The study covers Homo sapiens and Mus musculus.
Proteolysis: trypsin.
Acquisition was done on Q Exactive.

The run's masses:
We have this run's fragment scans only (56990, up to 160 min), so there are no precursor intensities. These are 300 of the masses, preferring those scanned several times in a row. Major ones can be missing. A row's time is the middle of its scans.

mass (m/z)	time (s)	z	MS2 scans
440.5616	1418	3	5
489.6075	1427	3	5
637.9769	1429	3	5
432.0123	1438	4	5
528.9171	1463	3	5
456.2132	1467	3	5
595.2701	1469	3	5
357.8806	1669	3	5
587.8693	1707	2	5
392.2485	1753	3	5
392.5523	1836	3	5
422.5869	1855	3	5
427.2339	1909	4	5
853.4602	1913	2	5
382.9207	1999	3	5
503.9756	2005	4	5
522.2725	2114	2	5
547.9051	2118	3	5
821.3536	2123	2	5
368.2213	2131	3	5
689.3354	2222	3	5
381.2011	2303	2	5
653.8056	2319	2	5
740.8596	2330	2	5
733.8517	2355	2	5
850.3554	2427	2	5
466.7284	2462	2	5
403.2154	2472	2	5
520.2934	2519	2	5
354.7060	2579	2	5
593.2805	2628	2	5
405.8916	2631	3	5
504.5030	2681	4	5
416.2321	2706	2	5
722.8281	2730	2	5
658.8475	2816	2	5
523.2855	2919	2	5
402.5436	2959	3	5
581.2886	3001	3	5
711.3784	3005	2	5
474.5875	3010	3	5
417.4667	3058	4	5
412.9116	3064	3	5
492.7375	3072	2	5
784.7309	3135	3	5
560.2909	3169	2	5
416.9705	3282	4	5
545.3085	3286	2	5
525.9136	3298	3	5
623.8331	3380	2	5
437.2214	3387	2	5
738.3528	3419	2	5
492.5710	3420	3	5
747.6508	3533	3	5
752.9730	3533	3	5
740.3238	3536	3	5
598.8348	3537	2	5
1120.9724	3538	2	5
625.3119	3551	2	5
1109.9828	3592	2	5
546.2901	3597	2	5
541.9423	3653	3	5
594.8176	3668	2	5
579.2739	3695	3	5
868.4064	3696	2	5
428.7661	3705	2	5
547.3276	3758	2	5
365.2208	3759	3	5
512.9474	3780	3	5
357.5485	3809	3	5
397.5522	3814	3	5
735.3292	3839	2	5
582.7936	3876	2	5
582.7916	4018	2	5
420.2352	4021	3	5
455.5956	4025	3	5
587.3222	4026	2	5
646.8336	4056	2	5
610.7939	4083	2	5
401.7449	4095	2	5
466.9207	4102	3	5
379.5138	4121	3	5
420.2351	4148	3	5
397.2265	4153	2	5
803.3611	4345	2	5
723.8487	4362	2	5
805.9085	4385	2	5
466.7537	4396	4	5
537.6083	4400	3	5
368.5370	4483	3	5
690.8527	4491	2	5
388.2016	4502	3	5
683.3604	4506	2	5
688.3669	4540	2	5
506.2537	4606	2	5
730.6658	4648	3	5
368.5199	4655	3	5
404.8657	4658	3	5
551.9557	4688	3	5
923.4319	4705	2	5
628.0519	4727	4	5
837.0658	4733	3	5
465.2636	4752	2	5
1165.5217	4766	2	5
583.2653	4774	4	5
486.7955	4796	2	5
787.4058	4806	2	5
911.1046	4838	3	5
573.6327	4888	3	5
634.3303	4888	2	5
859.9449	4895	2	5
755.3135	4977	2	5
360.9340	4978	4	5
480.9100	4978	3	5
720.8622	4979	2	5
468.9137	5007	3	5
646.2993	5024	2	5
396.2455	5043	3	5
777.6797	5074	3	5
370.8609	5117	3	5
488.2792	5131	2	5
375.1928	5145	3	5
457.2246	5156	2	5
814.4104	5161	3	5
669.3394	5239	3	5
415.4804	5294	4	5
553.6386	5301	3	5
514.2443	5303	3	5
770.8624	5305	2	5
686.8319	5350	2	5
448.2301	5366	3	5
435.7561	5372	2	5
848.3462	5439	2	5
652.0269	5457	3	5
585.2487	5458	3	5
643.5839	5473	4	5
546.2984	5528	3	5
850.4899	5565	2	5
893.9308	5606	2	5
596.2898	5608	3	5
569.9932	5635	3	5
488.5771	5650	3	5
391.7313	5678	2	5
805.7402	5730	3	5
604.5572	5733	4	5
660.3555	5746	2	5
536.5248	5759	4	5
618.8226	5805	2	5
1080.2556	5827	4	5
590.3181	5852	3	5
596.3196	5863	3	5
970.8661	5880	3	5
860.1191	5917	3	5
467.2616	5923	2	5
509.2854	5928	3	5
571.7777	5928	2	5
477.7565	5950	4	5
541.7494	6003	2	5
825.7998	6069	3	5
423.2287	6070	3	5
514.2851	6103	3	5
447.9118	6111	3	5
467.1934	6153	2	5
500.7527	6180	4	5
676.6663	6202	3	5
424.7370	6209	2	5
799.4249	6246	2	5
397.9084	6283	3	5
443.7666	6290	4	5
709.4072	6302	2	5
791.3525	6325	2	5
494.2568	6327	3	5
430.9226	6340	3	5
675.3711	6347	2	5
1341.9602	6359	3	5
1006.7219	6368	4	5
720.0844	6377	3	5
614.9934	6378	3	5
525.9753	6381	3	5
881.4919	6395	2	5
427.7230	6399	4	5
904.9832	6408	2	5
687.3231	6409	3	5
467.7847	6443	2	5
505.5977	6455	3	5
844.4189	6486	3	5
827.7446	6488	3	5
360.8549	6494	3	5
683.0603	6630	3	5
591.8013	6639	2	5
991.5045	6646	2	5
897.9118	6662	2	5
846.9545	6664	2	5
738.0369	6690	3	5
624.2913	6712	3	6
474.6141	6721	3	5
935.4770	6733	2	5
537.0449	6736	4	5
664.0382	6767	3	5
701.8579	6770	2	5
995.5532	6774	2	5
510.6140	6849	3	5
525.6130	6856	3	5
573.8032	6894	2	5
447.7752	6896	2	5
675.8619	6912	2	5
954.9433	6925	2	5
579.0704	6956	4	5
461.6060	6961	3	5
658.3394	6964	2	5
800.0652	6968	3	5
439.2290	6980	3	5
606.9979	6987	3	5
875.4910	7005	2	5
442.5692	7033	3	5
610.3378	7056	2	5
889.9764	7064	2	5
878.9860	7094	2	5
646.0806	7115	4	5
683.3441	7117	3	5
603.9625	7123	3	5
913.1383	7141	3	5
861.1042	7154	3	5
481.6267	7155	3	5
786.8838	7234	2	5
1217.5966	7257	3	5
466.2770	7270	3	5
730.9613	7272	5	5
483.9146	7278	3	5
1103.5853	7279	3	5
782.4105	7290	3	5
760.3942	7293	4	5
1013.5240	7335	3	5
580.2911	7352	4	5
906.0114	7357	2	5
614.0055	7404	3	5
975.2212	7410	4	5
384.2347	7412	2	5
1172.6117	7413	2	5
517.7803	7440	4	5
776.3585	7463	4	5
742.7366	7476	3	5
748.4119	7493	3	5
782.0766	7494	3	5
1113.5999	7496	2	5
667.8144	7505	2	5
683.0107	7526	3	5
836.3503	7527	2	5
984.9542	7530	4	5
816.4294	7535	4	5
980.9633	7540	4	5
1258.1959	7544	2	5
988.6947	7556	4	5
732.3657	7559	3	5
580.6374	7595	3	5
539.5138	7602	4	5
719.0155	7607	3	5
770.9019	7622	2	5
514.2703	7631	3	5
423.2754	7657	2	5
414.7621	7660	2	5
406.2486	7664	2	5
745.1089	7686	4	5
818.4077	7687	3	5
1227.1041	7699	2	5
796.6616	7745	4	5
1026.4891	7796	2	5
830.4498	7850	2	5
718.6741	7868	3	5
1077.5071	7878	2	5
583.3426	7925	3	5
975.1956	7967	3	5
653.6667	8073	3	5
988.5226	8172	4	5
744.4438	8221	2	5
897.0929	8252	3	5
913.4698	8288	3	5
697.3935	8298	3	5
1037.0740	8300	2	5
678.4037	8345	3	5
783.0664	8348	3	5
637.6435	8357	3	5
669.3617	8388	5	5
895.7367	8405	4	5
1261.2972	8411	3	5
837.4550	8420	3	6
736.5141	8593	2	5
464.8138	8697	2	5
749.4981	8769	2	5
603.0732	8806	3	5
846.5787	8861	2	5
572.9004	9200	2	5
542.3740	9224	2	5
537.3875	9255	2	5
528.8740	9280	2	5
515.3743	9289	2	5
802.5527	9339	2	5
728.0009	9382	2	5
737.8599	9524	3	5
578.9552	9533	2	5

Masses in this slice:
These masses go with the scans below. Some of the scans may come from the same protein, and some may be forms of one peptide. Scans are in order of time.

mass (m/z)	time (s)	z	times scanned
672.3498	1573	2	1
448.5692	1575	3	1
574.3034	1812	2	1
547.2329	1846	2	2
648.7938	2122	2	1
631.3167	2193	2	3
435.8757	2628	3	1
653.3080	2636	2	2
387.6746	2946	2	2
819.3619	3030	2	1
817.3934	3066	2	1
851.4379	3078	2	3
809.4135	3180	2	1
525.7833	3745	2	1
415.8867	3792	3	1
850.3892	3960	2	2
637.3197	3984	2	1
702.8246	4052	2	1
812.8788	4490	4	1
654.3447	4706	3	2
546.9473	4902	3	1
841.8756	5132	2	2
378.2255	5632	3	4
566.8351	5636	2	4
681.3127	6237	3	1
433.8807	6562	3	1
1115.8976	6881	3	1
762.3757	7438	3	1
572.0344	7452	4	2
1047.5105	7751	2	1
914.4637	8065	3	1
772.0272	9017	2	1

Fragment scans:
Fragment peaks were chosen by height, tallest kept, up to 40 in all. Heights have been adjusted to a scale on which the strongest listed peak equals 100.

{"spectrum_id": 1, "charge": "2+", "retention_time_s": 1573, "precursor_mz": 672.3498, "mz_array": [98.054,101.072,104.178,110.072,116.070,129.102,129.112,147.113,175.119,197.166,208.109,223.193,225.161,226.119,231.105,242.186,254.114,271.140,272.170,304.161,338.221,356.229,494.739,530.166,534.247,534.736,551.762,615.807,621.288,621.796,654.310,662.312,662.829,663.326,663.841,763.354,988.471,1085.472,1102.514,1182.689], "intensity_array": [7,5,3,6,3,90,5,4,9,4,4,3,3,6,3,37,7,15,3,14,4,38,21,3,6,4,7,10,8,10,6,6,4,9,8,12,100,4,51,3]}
Assigned peaks:
175.119: y1
304.161: y2
534.247: y4
662.312: y5
763.354: y6
988.471: y8
494.739: y8^2
1102.514: y9
551.762: y9^2
615.807: y10^2
242.186: b2
356.229: b3
225.161: b2-17
338.221: b3-18
663.841: parent-17^2
226.119: int. PQ
101.072: immonium Q
Proposed peptides: {"LKNPQTQTEER": "99%"}
Source protein: E3 ubiquitin-protein ligase RNF213 (RNF213, Q63HN8)

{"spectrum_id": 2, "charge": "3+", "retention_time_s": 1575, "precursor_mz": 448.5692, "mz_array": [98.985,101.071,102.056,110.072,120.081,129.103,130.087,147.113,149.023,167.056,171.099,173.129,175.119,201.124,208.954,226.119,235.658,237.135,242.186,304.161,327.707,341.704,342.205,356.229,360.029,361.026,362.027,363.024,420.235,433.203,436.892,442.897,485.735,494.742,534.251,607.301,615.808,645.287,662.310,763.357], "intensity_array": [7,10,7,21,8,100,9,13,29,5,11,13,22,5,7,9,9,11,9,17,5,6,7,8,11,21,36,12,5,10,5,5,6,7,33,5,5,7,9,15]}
Same neutral mass as scan 1, at another charge and at about the same time. Recurring here: that scan's b3, y1, y2, y4, y5, y6, y8^2 and y10^2.
Assigned peaks:
175.119: y1
304.161: y2
433.203: y3
534.251: y4
662.310: y5
763.357: y6
494.742: y8^2
615.808: y10^2
242.186: b2
356.229: b3
645.287: y5-17
485.735: y8-18^2
442.897: parent-17^3
101.071: immonium Q
102.056: immonium E
Proposed peptides: {"LKNPQTQTEER": "99%"}
Source protein: E3 ubiquitin-protein ligase RNF213 (RNF213, Q63HN8)

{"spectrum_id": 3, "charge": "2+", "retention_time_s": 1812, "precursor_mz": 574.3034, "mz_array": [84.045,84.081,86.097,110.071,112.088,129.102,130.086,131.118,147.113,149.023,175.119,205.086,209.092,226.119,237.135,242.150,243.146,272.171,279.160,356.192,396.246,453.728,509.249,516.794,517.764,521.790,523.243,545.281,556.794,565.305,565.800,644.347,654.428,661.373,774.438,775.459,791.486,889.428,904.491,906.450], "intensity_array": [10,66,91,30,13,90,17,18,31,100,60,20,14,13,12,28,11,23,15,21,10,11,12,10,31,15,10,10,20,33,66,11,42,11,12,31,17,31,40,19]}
Assigned peaks:
175.119: y1
661.373: y6
906.450: y8
453.728: y8^2
517.764: y9^2
242.150: b2
356.192: b3
545.281: y5-17
644.347: y6-17
889.428: y8-17
509.249: y9-17^2
565.305: parent-18^2
565.800: parent-17^2
84.045: immonium Q-17
86.097: immonium L/I
112.088: immonium R-17
Proposed peptides: {"IQNMVSSGRR": "99%"}
Source protein: Monofunctional C1-tetrahydrofolate synthase, mitochondrial (MTHFD1L, Q6UB35)

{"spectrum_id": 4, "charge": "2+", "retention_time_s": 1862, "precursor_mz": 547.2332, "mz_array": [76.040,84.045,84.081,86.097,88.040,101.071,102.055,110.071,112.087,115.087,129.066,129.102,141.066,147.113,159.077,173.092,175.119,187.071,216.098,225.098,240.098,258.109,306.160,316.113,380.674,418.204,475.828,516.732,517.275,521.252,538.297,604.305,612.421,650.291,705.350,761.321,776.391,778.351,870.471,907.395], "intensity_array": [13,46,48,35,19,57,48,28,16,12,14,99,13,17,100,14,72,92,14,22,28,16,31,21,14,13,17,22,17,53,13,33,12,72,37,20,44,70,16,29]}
Assigned peaks:
175.119: y1
306.160: y2
521.252: y4
650.291: y5
778.351: y6
907.395: y7
187.071: b2
316.113: b3
761.321: y6-17
380.674: y6-18^2
88.040: a1
159.077: a2
216.098: int. SQ
240.098: int. EQ-18
258.109: int. EQ
84.045: immonium E-18
101.071: immonium Q
102.055: immonium E
112.087: immonium R-17
Proposed peptides: {"DAEQESQMR": "99%"}
Source protein: Guided entry of tail-anchored proteins factor 1 (GET1, O00258)

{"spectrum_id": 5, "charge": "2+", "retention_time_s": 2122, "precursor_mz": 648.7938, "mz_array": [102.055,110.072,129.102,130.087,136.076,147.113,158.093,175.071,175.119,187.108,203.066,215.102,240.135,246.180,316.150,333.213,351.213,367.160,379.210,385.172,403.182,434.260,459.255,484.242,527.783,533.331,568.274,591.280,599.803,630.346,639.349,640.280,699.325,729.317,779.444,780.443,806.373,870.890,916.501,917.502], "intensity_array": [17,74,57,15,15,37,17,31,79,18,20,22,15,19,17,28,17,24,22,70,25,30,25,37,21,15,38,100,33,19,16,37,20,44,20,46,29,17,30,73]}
Assigned peaks:
175.119: y1
568.274: y4
591.280: y9^2
729.317: b6
158.093: y1-17
640.280: parent-17^2
102.055: immonium E
136.076: immonium Y
Proposed peptides: {"DRDVQDETYR": "90%"}
Source protein: Pseudouridylate synthase 1 homolog (PUS1, Q9Y606)

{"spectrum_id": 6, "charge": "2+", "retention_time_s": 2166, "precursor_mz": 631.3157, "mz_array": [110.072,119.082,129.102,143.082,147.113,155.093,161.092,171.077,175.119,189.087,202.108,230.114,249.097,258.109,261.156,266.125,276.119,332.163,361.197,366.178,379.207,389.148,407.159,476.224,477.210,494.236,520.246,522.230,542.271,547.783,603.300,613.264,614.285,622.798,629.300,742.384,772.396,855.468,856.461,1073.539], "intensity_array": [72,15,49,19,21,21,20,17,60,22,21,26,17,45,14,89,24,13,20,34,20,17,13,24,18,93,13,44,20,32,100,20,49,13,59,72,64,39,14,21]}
Assigned peaks:
147.113: y1
261.156: y2
542.271: y5
629.300: y6
742.384: y7
855.468: y8
1073.539: y10
189.087: b2
276.119: b3
407.159: b4
520.246: b5
129.102: y1-18
171.077: b2-18
258.109: b3-18
389.148: b4-18
161.092: a2
622.798: parent-17^2
332.163: int. SML
110.072: immonium H
Proposed peptides: {"STSMLISSGHNK": "99%"}
Source protein: DmX-like protein 1 (DMXL1, Q9Y485)

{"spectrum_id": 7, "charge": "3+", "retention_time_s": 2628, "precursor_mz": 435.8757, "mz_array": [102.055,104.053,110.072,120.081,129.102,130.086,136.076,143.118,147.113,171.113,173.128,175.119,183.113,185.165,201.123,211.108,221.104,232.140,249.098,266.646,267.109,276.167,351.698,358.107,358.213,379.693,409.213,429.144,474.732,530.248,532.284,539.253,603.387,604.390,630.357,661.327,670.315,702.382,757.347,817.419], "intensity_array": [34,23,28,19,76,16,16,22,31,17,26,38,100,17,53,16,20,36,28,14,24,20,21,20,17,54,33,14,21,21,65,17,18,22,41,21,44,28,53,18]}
Assigned peaks:
175.119: y1
232.140: y2
532.284: y5
266.646: y5^2
702.382: y7
351.698: y7^2
817.419: y8
409.213: y8^2
474.732: y9^2
539.253: y10^2
530.248: y10-18^2
211.108: b2-18
102.055: a1
201.123: a2
104.053: immonium M
Proposed peptides: {"EVEMDAVGKDGR": "99%"}
Source protein: Carbamoyl-phosphate synthase [ammonia], mitochondrial (CPS1, P31327)

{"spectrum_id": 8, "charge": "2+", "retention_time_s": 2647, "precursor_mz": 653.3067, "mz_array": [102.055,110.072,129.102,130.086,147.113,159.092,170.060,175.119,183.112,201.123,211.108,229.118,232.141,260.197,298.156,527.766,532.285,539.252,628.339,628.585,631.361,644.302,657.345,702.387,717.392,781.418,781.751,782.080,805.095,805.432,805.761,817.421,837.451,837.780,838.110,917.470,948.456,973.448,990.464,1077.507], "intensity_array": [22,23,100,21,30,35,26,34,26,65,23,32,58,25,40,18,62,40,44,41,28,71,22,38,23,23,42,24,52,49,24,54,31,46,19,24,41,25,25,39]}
Same neutral mass as scan 7, in a different charge state and at about the same time. Shared peaks include that scan's y1, y2, y5, y7, y8 and y10^2.
Assigned peaks:
175.119: y1
232.141: y2
532.285: y5
631.361: y6
702.387: y7
817.421: y8
948.456: y9
1077.507: y10
539.252: y10^2
229.118: b2
211.108: b2-18
102.055: a1
201.123: a2
644.302: parent-18^2
Proposed peptides: {"EVEMDAVGKDGR": "99%"}
Source protein: Carbamoyl-phosphate synthase [ammonia], mitochondrial (CPS1, P31327)

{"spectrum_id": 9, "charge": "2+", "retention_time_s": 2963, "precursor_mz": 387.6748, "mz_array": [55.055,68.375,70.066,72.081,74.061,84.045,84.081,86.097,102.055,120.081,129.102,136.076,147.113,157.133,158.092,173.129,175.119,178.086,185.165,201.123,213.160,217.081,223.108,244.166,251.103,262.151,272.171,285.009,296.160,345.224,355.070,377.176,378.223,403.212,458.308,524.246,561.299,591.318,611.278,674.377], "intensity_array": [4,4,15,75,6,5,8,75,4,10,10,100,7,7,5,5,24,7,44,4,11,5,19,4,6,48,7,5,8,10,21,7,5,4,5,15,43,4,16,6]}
Assigned peaks: none
Proposed peptides: no peptide assigned

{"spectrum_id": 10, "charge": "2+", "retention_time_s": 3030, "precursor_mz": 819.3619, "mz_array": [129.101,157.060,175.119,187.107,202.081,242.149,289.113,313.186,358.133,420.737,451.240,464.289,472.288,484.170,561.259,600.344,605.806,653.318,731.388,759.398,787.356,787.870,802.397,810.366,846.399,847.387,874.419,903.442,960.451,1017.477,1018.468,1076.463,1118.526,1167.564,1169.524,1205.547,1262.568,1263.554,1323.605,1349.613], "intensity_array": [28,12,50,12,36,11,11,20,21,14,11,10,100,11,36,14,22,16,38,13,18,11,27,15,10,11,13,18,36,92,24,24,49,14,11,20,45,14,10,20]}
Assigned peaks:
175.119: y1
472.288: y4
600.344: y5
731.388: y6
846.399: y7
903.442: y8
960.451: y9
1017.477: y10
1118.526: y11
1205.547: y12
1262.568: y13
1349.613: y14
202.081: b2
289.113: b3
358.133: b4-18
810.366: parent-18^2
Proposed peptides: {"SNSSGSTGGGDMQPSLR": "99%"}
Source protein: Ankyrin repeat domain-containing protein 50 (ANKRD50, Q9ULJ7)

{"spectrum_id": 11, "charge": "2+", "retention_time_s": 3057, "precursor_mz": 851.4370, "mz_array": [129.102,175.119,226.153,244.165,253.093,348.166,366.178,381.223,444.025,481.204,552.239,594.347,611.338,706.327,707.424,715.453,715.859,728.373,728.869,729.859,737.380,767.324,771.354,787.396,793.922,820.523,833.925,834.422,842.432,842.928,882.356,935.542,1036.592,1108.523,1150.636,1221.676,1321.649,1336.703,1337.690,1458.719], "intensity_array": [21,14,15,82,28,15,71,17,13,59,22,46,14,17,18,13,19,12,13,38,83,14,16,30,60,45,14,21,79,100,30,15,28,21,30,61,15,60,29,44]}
Assigned peaks:
244.165: y2
381.223: y3
594.347: y5
707.424: y6
820.523: y7
935.542: y8
1036.592: y9
1150.636: y10
1221.676: y11
611.338: y11^2
1336.703: y12
737.380: y13^2
793.922: y14^2
366.178: b3
481.204: b4
552.239: b5
767.324: b7
882.356: b8
1108.523: b10
1321.649: b12
1458.719: b13
729.859: b13^2
129.102: y1-18
226.153: y2-18
728.373: y13-18^2
728.869: y13-17^2
348.166: b3-18
842.432: parent-18^2
842.928: parent-17^2
253.093: int. HD
Proposed peptides: {"DLHDANTDLIGRHPK": "99%"}
Source protein: Monocarboxylate transporter 1 (SLC16A1, P53985)

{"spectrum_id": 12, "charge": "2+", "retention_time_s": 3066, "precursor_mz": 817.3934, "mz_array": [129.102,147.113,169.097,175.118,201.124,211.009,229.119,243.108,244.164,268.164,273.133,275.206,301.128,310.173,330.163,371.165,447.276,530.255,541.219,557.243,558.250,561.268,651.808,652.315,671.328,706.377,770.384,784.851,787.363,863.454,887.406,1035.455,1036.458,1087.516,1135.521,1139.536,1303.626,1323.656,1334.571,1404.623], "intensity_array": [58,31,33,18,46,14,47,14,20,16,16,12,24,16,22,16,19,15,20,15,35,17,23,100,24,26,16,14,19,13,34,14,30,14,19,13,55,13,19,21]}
Assigned peaks:
147.113: y1
244.164: y2
887.406: y8
1087.516: y10
1404.623: y13
129.102: y1-18
Proposed peptides: {"TKDMASLPSESNEPK": "90%"}
Source protein: SEC23-interacting protein (SEC23IP, Q9Y6Y8)

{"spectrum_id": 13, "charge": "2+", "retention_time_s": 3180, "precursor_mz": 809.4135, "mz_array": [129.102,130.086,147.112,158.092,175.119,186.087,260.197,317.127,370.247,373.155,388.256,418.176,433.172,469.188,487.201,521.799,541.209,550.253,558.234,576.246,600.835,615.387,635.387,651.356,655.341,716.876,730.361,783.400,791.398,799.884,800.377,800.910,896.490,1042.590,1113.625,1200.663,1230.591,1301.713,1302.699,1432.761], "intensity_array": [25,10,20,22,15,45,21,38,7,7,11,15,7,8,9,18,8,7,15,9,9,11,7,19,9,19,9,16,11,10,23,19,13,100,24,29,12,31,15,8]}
Assigned peaks:
147.112: y1
260.197: y2
388.256: y3
615.387: y5
1042.590: y9
521.799: y9^2
1113.625: y10
1200.663: y11
600.835: y11^2
1301.713: y12
651.356: y12^2
1432.761: y13
716.876: y13^2
186.087: b2
317.127: b3
418.176: b4
576.246: b6
1230.591: b12
129.102: y1-18
130.086: y1-17
370.247: y3-18
487.201: b5-18
558.234: b6-18
158.092: a2
800.910: parent-17^2
655.341: int. PSKDQV
Proposed peptides: {"NAMTSAPSKDQVQLK": "99%"}
Source protein: Protein strawberry notch homolog 1 (SBNO1, A3KN83)

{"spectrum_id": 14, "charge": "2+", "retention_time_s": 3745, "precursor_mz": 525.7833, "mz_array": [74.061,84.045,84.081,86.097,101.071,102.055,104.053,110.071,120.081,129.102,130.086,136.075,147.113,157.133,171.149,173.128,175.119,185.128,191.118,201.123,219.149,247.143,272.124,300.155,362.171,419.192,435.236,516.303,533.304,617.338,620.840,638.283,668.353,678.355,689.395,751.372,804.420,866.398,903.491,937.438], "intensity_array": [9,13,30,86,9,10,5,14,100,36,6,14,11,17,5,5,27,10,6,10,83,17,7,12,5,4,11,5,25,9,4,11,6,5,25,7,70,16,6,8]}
Assigned peaks:
175.119: y1
533.304: y5
689.395: y7
804.420: y8
903.491: y9
247.143: b2
362.171: b3
419.192: b4
219.149: a2
173.128: int. TV-28
201.123: int. TV
272.124: int. VDG
74.061: immonium T
120.081: immonium F
Proposed peptides: {"FVDGVSTVAR": "99%"}
Source protein: Structural maintenance of chromosomes protein 2 (SMC2, O95347)
Further peaks fit a co-eluting peptide: LADINYEGR, charge 2, m/z 525.76; its peaks: b2 185.128, b3 300.155, y6 751.372, y7 866.398, y8 937.438

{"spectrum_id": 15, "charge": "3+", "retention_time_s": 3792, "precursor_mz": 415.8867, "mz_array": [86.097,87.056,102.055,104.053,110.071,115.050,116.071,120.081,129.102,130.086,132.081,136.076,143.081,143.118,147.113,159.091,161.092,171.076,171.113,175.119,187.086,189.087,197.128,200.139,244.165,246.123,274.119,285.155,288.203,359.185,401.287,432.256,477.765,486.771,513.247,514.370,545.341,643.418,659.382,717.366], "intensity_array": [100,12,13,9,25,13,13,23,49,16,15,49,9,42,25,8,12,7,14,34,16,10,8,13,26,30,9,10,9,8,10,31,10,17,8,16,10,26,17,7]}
Assigned peaks:
147.113: y1
244.165: y2
486.771: y9^2
274.119: b2
129.102: y1-18
130.086: y1-17
477.765: y9-18^2
246.123: a2
102.055: immonium E
159.091: immonium W
Proposed peptides: {"SWGTEKVDVPK": "90%"}
Source protein: Pseudouridylate synthase 1 homolog (PUS1, Q9Y606)
Further peaks fit a co-eluting peptide: GLNISAVR, charge 2, m/z 415.25; its peaks: b2 171.113, y1 175.119, b3 285.155, y4 432.256, y5 545.341, y6 659.382

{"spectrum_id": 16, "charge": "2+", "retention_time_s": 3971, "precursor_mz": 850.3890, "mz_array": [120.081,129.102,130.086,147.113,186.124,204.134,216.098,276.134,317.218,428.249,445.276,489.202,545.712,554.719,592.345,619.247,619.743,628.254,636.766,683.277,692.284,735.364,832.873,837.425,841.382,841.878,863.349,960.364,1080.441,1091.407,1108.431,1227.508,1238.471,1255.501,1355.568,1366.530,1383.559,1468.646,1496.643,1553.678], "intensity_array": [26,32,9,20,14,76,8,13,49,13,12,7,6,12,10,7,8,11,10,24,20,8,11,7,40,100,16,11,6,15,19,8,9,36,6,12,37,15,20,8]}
Assigned peaks:
147.113: y1
204.134: y2
317.218: y3
445.276: y4
592.345: y5
837.425: y7
216.098: b2
863.349: b8
489.202: b9^2
1108.431: b10
554.719: b10^2
1255.501: b11
628.254: b11^2
1383.559: b12
692.284: b12^2
1496.643: b13
129.102: y1-18
130.086: y1-17
186.124: y2-18
428.249: y4-17
960.364: b9-17
1091.407: b10-17
545.712: b10-18^2
1238.471: b11-17
619.247: b11-18^2
619.743: b11-17^2
1366.530: b12-17
683.277: b12-18^2
1080.441: a10
1227.508: a11
1355.568: a12
1468.646: a13
841.382: parent-18^2
841.878: parent-17^2
276.134: int. FQ
120.081: immonium F
Proposed peptides: {"QSSSSRDDNMFQIGK": "99%"}
Source protein: Activated RNA polymerase II transcriptional coactivator p15 (SUB1, P53999)

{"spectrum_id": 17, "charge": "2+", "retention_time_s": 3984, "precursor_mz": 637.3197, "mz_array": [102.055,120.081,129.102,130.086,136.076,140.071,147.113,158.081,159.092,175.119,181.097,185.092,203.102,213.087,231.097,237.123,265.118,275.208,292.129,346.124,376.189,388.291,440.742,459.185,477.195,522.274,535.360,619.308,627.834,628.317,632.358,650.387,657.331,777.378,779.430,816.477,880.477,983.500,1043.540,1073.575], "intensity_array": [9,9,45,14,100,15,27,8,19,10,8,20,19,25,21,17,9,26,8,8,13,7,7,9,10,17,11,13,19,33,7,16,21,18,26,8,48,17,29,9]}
Assigned peaks:
147.113: y1
275.208: y2
388.291: y3
535.360: y4
650.387: y5
779.430: y6
880.477: y7
440.742: y7^2
1043.540: y8
522.274: y8^2
231.097: b2
129.102: y1-18
130.086: y1-17
213.087: b2-18
477.195: b4-18
102.055: a1
203.102: a2
628.317: parent-18^2
237.123: int. TY-28
265.118: int. TY
346.124: int. TED
376.189: int. DFI
120.081: immonium F
136.076: immonium Y
Proposed peptides: {"ETYTEDFIKK": "99%"}
Source protein: Small ribosomal subunit protein uS9m (MRPS9, P82933)

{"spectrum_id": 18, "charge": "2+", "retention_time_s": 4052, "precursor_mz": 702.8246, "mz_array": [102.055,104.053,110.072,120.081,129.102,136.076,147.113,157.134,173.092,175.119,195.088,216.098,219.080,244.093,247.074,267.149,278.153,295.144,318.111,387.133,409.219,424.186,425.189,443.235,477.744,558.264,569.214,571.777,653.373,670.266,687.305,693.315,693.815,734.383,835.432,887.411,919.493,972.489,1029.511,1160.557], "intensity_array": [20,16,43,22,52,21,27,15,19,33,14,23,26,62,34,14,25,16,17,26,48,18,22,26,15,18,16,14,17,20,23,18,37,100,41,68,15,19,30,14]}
Assigned peaks:
175.119: y1
409.219: y3
734.383: y6
835.432: y7
972.489: y8
1029.511: y9
1160.557: y10
244.093: b2
569.214: b5
670.266: b6
477.744: y8-18^2
571.777: y10-18^2
216.098: a2
693.315: parent-18^2
693.815: parent-17^2
195.088: int. GH
318.111: int. EMG
102.055: immonium E
104.053: immonium M
110.072: immonium H
136.076: immonium Y
Proposed peptides: {"NEMGHTPLDYAR at M+1": "90%"}
Source protein: Mitochondrial disaggregase (CLPB, Q9H078)

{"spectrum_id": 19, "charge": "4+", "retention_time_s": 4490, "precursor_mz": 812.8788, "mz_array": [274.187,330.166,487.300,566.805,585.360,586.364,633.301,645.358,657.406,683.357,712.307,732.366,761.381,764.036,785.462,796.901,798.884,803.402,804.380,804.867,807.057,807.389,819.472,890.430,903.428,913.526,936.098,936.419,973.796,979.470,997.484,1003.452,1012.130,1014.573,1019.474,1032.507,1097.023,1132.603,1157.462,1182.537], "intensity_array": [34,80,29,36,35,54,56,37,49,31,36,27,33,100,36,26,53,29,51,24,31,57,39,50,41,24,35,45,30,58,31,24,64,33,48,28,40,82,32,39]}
Assigned peaks:
585.360: y5
819.472: y7
1132.603: y10
566.805: y10^2
761.381: y15^2
796.901: y16^2
1157.462: b13
712.307: b16-18^2
Proposed peptides: {"GSGFGHNGVDGN(deam)GVGQSQAGSGSTPSEPHPVLEK": "30%", "GSGFGHN(deam)GVDGNGVGQSQAGSGSTPSEPHPVLEK": "20%", "something unlisted": "50%"}
The peaks do not settle the modification site.
Source protein: YTH domain-containing family protein 2 (YTHDF2, Q9Y5A9), if the peptide is right

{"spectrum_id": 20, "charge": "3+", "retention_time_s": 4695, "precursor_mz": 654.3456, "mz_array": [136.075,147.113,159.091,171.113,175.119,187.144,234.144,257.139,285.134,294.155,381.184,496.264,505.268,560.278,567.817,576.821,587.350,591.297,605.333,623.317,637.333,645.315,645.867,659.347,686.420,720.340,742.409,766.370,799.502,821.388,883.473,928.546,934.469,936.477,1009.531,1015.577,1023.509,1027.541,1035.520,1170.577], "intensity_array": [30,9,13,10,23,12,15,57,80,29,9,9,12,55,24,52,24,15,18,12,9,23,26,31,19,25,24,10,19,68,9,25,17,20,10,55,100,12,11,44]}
Assigned peaks:
147.113: y1
234.144: y2
591.297: y5
720.340: y6
821.388: y7
934.469: y8
1035.520: y9
171.113: b2
742.409: b7
1027.541: b10
1009.531: b10-18
505.268: b10-18^2
Proposed peptides: {"LGINKTDPSTLTEEEVSK": "90%"}
Source protein: Monofunctional C1-tetrahydrofolate synthase, mitochondrial (MTHFD1L, Q6UB35)

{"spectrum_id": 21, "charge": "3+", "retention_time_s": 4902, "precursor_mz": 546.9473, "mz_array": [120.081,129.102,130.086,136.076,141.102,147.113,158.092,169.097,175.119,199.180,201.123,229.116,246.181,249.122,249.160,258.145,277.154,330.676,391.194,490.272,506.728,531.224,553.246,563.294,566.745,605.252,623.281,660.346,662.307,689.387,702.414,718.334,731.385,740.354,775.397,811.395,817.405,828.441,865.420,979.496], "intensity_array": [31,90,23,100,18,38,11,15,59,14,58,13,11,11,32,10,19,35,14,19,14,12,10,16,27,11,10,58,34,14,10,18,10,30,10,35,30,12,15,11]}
Assigned peaks:
175.119: y1
563.294: y5
660.346: y6
330.676: y6^2
731.385: y7
828.441: y8
740.354: b6
811.395: b7
979.496: b9
158.092: y1-17
120.081: immonium F
Proposed peptides: {"ERPDLEAPAPGSPFR": "90%"}
Source protein: Kinesin-like protein KIF13B (KIF13B, Q9NQT8)

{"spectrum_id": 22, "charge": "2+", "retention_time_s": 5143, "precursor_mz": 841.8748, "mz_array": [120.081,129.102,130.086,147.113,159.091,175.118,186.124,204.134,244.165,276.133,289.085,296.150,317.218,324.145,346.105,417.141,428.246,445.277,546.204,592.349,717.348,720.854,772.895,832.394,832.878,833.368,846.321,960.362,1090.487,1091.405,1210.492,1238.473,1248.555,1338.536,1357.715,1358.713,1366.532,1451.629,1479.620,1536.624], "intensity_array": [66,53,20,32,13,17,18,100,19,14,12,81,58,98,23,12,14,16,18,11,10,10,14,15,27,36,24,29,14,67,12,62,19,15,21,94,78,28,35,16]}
Against scan 16, this peptide measures about 17.03 Da lighter. Shared peaks include scan 16's y1, y2, y3, y4 and y5. Moved by the same mass, divided by the ion's charge: scan 16's b8 to 846.321, b10 to 1091.405, b10^2 to 546.204, b11 to 1238.473, b12 to 1366.532.
Assigned peaks:
147.113: y1
204.134: y2
317.218: y3
445.277: y4
592.349: y5
846.321: b8
960.362: b9
1091.405: b10
546.204: b10^2
1238.473: b11
1366.532: b12
1479.620: b13
1536.624: b14
129.102: y1-18
130.086: y1-17
186.124: y2-18
428.246: y4-17
1338.536: a12
1451.629: a13
833.368: parent-17^2
276.133: int. FQ
120.081: immonium F
Proposed peptides: {"(pyro)-QSSSSRDDNMFQIGK": "99%"}
Source protein: Activated RNA polymerase II transcriptional coactivator p15 (SUB1, P53999)

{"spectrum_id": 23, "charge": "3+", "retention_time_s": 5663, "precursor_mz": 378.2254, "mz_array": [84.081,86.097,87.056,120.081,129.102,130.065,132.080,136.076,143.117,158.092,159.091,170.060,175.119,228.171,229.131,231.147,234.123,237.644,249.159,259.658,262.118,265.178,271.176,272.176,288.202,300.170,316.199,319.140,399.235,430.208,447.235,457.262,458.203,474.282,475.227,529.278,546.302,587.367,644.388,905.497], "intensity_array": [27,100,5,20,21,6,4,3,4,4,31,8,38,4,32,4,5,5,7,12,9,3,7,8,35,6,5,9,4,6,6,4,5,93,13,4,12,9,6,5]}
Assigned peaks:
175.119: y1
288.202: y2
474.282: y3
237.644: y3^2
587.367: y4
644.388: y5
905.497: y7
228.171: b2
546.302: b5
158.092: y1-17
271.176: y2-17
229.131: y3-17^2
529.278: b5-17
234.123: int. NF-28
262.118: int. NF
272.176: int. IW-28
300.170: int. IW
319.140: int. NFG
447.235: int. KNFG
84.081: immonium K-17
86.097: immonium L/I
87.056: immonium N
120.081: immonium F
159.091: immonium W
Proposed peptides: {"VKNFGIWLR": "98%"}
Source protein: Large ribosomal subunit protein eL20 (RPL18A, Q02543)

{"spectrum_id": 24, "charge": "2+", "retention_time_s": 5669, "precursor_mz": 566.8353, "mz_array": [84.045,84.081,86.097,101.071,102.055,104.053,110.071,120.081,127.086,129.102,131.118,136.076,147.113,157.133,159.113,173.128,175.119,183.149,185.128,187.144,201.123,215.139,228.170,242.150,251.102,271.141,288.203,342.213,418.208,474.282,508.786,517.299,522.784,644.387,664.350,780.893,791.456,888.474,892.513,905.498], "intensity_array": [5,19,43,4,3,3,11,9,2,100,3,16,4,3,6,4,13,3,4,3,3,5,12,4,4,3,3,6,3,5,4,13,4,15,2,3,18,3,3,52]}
Same neutral mass as scan 23, in a different charge state and at about the same time. Shared peaks include scan 23's b2, y1, y2, y3, y5 and y7.
Assigned peaks:
175.119: y1
288.203: y2
474.282: y3
644.387: y5
791.456: y6
905.498: y7
517.299: y8^2
228.170: b2
342.213: b3
888.474: y7-17
508.786: y8-17^2
84.081: immonium K-17
86.097: immonium L/I
120.081: immonium F
Proposed peptides: {"VKNFGIWLR": "99%"}
Source protein: Large ribosomal subunit protein eL20 (RPL18A, Q02543)

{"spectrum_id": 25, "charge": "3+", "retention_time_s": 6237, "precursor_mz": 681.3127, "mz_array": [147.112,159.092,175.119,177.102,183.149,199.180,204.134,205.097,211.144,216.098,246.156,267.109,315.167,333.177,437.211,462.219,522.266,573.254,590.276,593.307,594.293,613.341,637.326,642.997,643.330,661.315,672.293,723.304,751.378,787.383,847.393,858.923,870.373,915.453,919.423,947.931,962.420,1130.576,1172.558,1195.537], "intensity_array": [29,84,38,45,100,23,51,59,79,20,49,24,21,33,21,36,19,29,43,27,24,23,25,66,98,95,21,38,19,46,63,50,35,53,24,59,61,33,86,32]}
Assigned peaks:
147.112: y1
204.134: y2
333.177: y3
462.219: y4
590.276: y5
661.315: y6
847.393: y7
962.420: y8
1172.558: y10
919.423: y16^2
947.931: y17^2
205.097: b2
870.373: b8
1195.537: b11
315.167: y3-18
573.254: y5-17
177.102: a2
183.149: int. PL-28
211.144: int. PL
267.109: int. HE
437.211: int. GLHE
159.092: immonium W
Proposed peptides: {"FGNDGLHEPLDWAQEEGK": "99%"}
Source protein: Pseudouridylate synthase 1 homolog (PUS1, Q9Y606)

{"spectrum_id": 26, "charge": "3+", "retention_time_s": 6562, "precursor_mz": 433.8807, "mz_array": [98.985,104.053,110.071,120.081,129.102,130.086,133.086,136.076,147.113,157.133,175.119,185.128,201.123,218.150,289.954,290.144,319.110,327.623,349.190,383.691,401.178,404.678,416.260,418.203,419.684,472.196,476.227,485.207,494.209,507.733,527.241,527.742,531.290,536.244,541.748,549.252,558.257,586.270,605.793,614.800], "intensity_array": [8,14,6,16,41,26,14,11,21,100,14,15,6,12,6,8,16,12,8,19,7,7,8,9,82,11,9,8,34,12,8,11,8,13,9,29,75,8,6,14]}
Assigned peaks:
147.113: y1
129.102: y1-18
130.086: y1-17
418.203: y7-18^2
527.742: y9-17^2
201.123: a2
104.053: immonium M
120.081: immonium F
136.076: immonium Y
Proposed peptides: {"DIFAM(ox)EYGIPK": "60%", "something unlisted": "40%"}
Source protein: SID1 transmembrane family member 1 (Sidt1, Q6AXF6, Mus musculus), if the peptide is right

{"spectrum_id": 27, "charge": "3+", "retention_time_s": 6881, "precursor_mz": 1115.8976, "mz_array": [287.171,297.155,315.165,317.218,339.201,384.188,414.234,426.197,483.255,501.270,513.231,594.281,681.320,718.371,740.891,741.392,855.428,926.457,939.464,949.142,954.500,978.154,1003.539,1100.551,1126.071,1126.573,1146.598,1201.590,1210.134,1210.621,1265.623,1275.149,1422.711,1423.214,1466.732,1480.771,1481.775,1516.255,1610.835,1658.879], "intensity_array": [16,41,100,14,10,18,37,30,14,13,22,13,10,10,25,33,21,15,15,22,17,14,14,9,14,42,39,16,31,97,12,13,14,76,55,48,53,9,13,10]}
Assigned peaks:
317.218: y3
718.371: y7
855.428: y8
954.500: y9
1480.771: y14
740.891: y14^2
1126.573: y21^2
1210.621: y23^2
1275.149: y24^2
1423.214: y27^2
1466.732: y28^2
1516.255: y29^2
315.165: b3
414.234: b4
501.270: b5
926.457: b9
1201.590: y23-18^2
297.155: b3-18
483.255: b5-18
287.171: a3
384.188: int. SPAQ
426.197: int. PAQE
741.392: y14^2 iso1
1481.775: y14 iso1
Proposed peptides: {"NSLVSPAQEPAPLQ(deam)TAMEPQTTVVHNATDGIK": "70%", "NSLVSPAQEPAPLQTAMEPQ(deam)TTVVHNATDGIK": "5%", "something unlisted": "25%"}
The peaks do not settle the modification site.
Source protein: Calcium/calmodulin-dependent protein kinase type II subunit gamma (CAMK2G, Q13555), if the peptide is right

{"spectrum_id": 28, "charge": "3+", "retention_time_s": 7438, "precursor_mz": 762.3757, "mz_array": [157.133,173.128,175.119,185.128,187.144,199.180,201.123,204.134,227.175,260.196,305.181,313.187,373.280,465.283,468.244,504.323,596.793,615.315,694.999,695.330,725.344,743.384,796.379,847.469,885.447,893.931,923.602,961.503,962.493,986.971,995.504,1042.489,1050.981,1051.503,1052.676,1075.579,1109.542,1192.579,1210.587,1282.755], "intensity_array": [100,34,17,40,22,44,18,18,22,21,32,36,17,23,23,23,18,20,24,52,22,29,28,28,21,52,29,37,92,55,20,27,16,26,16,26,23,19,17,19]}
Assigned peaks:
204.134: y2
305.181: y3
468.244: y4
615.315: y5
743.384: y12^2
893.931: y15^2
986.971: y16^2
185.128: b2
313.187: b3
1042.489: y17-17^2
157.133: a2
Proposed peptides: {"AIQWGEDGRPFHYLFYTGK": "90%"}
Source protein: Small ribosomal subunit protein uS9m (MRPS9, P82933)
Further peaks fit a co-eluting peptide: IITHPNFNGNTLDNDIMLIK, charge 3, m/z 761.73; its peaks: b2 227.175, y2 260.196, y3 373.280, b4 465.283, y4 504.323, y8 961.503

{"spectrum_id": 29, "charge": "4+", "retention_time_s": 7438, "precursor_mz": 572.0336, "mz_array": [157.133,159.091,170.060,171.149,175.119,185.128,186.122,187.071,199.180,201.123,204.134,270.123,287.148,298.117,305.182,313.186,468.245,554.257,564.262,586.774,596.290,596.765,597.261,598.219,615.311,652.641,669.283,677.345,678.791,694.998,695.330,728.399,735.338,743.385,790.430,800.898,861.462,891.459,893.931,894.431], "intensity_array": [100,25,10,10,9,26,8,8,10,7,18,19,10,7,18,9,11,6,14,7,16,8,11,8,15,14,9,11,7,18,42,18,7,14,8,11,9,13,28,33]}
The same neutral mass as scan 28, in a different charge state and at about the same time. Recurring here: that scan's b2, b3, y2, y3, y4, y5, y12^2 and y15^2.
Assigned peaks:
204.134: y2
305.182: y3
468.245: y4
615.311: y5
728.399: y6
891.459: y7
743.385: y12^2
800.898: y13^2
893.931: y15^2
596.290: y15^3
185.128: b2
313.186: b3
186.122: y2-18
157.133: a2
187.071: int. GE
159.091: immonium W
894.431: y15^2 iso1
Proposed peptides: {"AIQWGEDGRPFHYLFYTGK": "99%"}
Source protein: Small ribosomal subunit protein uS9m (MRPS9, P82933)

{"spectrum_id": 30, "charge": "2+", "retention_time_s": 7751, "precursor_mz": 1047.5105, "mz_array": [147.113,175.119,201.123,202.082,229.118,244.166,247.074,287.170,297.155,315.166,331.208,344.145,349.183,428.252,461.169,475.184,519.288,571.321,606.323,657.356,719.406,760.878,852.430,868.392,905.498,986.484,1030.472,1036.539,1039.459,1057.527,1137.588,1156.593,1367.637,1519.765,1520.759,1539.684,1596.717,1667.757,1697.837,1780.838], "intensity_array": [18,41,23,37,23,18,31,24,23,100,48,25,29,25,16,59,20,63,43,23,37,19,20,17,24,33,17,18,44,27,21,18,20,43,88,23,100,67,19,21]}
Assigned peaks: none
Proposed peptides: unidentified

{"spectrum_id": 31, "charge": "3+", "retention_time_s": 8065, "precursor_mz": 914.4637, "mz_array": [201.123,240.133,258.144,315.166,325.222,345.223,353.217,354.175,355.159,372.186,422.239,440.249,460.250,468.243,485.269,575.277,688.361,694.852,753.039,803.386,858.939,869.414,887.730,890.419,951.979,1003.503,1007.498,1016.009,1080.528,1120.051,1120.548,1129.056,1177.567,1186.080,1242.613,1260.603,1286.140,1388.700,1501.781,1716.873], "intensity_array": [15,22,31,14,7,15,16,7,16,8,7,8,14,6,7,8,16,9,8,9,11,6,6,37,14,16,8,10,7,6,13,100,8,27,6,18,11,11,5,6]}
Assigned peaks:
345.223: y3
460.250: y4
575.277: y5
688.361: y6
803.386: y7
890.419: y8
1003.503: y9
1260.603: y11
1388.700: y12
694.852: y12^2
1501.781: y13
1716.873: y15
858.939: y15^2
951.979: y16^2
1016.009: y17^2
1080.528: y18^2
1129.056: y19^2
1186.080: y20^2
1242.613: y21^2
1286.140: y22^2
258.144: b3
485.269: b5
1120.051: y19-18^2
1120.548: y19-17^2
1177.567: y20-17^2
240.133: b3-18
353.217: b4-18
468.243: b5-17
1007.498: b9-18
201.123: int. IS
315.166: int. SLN
355.159: int. PEQ
Proposed peptides: {"GISLNPEQWSQLKEQISDIDDAVR": "99%"}
Source protein: Activated RNA polymerase II transcriptional coactivator p15 (SUB1, P53999)

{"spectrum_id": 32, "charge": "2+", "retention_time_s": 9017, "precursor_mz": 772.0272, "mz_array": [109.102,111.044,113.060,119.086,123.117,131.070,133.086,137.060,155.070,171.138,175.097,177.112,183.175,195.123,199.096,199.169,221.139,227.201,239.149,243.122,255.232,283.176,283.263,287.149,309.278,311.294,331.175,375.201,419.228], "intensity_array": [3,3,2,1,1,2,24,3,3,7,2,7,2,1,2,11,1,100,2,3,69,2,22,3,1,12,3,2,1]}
Assigned peaks: none
Proposed peptides: unassigned

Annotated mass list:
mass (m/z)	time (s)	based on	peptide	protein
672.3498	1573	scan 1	LKNPQTQTEER	RNF213
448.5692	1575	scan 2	LKNPQTQTEER	RNF213
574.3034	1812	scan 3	IQNMVSSGRR	MTHFD1L
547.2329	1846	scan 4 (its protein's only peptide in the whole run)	DAEQESQMR	GET1 (rests on one peptide)
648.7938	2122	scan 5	DRDVQDETYR	PUS1
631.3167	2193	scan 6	STSMLISSGHNK	DMXL1
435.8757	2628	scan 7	EVEMDAVGKDGR	CPS1
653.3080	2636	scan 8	EVEMDAVGKDGR	CPS1
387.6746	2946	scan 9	no label	-
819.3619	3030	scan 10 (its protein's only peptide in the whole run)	SNSSGSTGGGDMQPSLR	ANKRD50 (rests on one peptide)
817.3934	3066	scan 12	TKDMASLPSESNEPK	SEC23IP
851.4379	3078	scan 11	DLHDANTDLIGRHPK	SLC16A1
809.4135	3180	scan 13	NAMTSAPSKDQVQLK	SBNO1
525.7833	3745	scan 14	FVDGVSTVAR	SMC2
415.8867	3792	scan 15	SWGTEKVDVPK	PUS1
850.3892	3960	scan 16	QSSSSRDDNMFQIGK	SUB1
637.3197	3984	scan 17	ETYTEDFIKK	MRPS9
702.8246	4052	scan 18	NEMGHTPLDYAR at M+1	CLPB
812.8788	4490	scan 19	GSGFGHNGVDGN(deam)GVGQSQAGSGSTPSEPHPVLEK (only a guess)	YTHDF2, if the peptide is right
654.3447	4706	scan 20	LGINKTDPSTLTEEEVSK	MTHFD1L
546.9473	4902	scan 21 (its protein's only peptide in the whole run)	ERPDLEAPAPGSPFR	KIF13B (rests on one peptide)
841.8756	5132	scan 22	(pyro)-QSSSSRDDNMFQIGK	SUB1
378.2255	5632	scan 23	VKNFGIWLR	RPL18A
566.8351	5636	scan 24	VKNFGIWLR	RPL18A
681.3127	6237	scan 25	FGNDGLHEPLDWAQEEGK	PUS1
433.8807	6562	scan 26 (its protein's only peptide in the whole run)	DIFAM(ox)EYGIPK (uncertain)	Sidt1, if the peptide is right (rests on one peptide)
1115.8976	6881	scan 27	NSLVSPAQEPAPLQ(deam)TAMEPQTTVVHNATDGIK (uncertain)	CAMK2G, if the peptide is right
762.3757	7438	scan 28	AIQWGEDGRPFHYLFYTGK	MRPS9
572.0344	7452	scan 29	AIQWGEDGRPFHYLFYTGK	MRPS9
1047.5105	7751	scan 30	no label	-
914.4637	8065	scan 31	GISLNPEQWSQLKEQISDIDDAVR	SUB1
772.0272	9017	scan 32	no label	-

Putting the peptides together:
- Scans 3 and 20: 2 peptides of Monofunctional C1-tetrahydrofolate synthase, mitochondrial (MTHFD1L, Q6UB35). These scans cover residues 327-336 and 543-560 of its 978 residues.
- Scans 5, 15 and 25: 3 peptides of Pseudouridylate synthase 1 homolog (PUS1, Q9Y606). These scans cover residues 214-223, 317-327 and 347-364 of its 427 residues.
- Scans 16, 22 and 31: 2 peptides of Activated RNA polymerase II transcriptional coactivator p15 (SUB1, P53999). These scans cover residues 54-68 and 102-125 of its 127 residues.
- Scans 17, 28 and 29: 2 peptides of Small ribosomal subunit protein uS9m (MRPS9, P82933). These scans cover residues 67-76 and 137-155 of its 396 residues.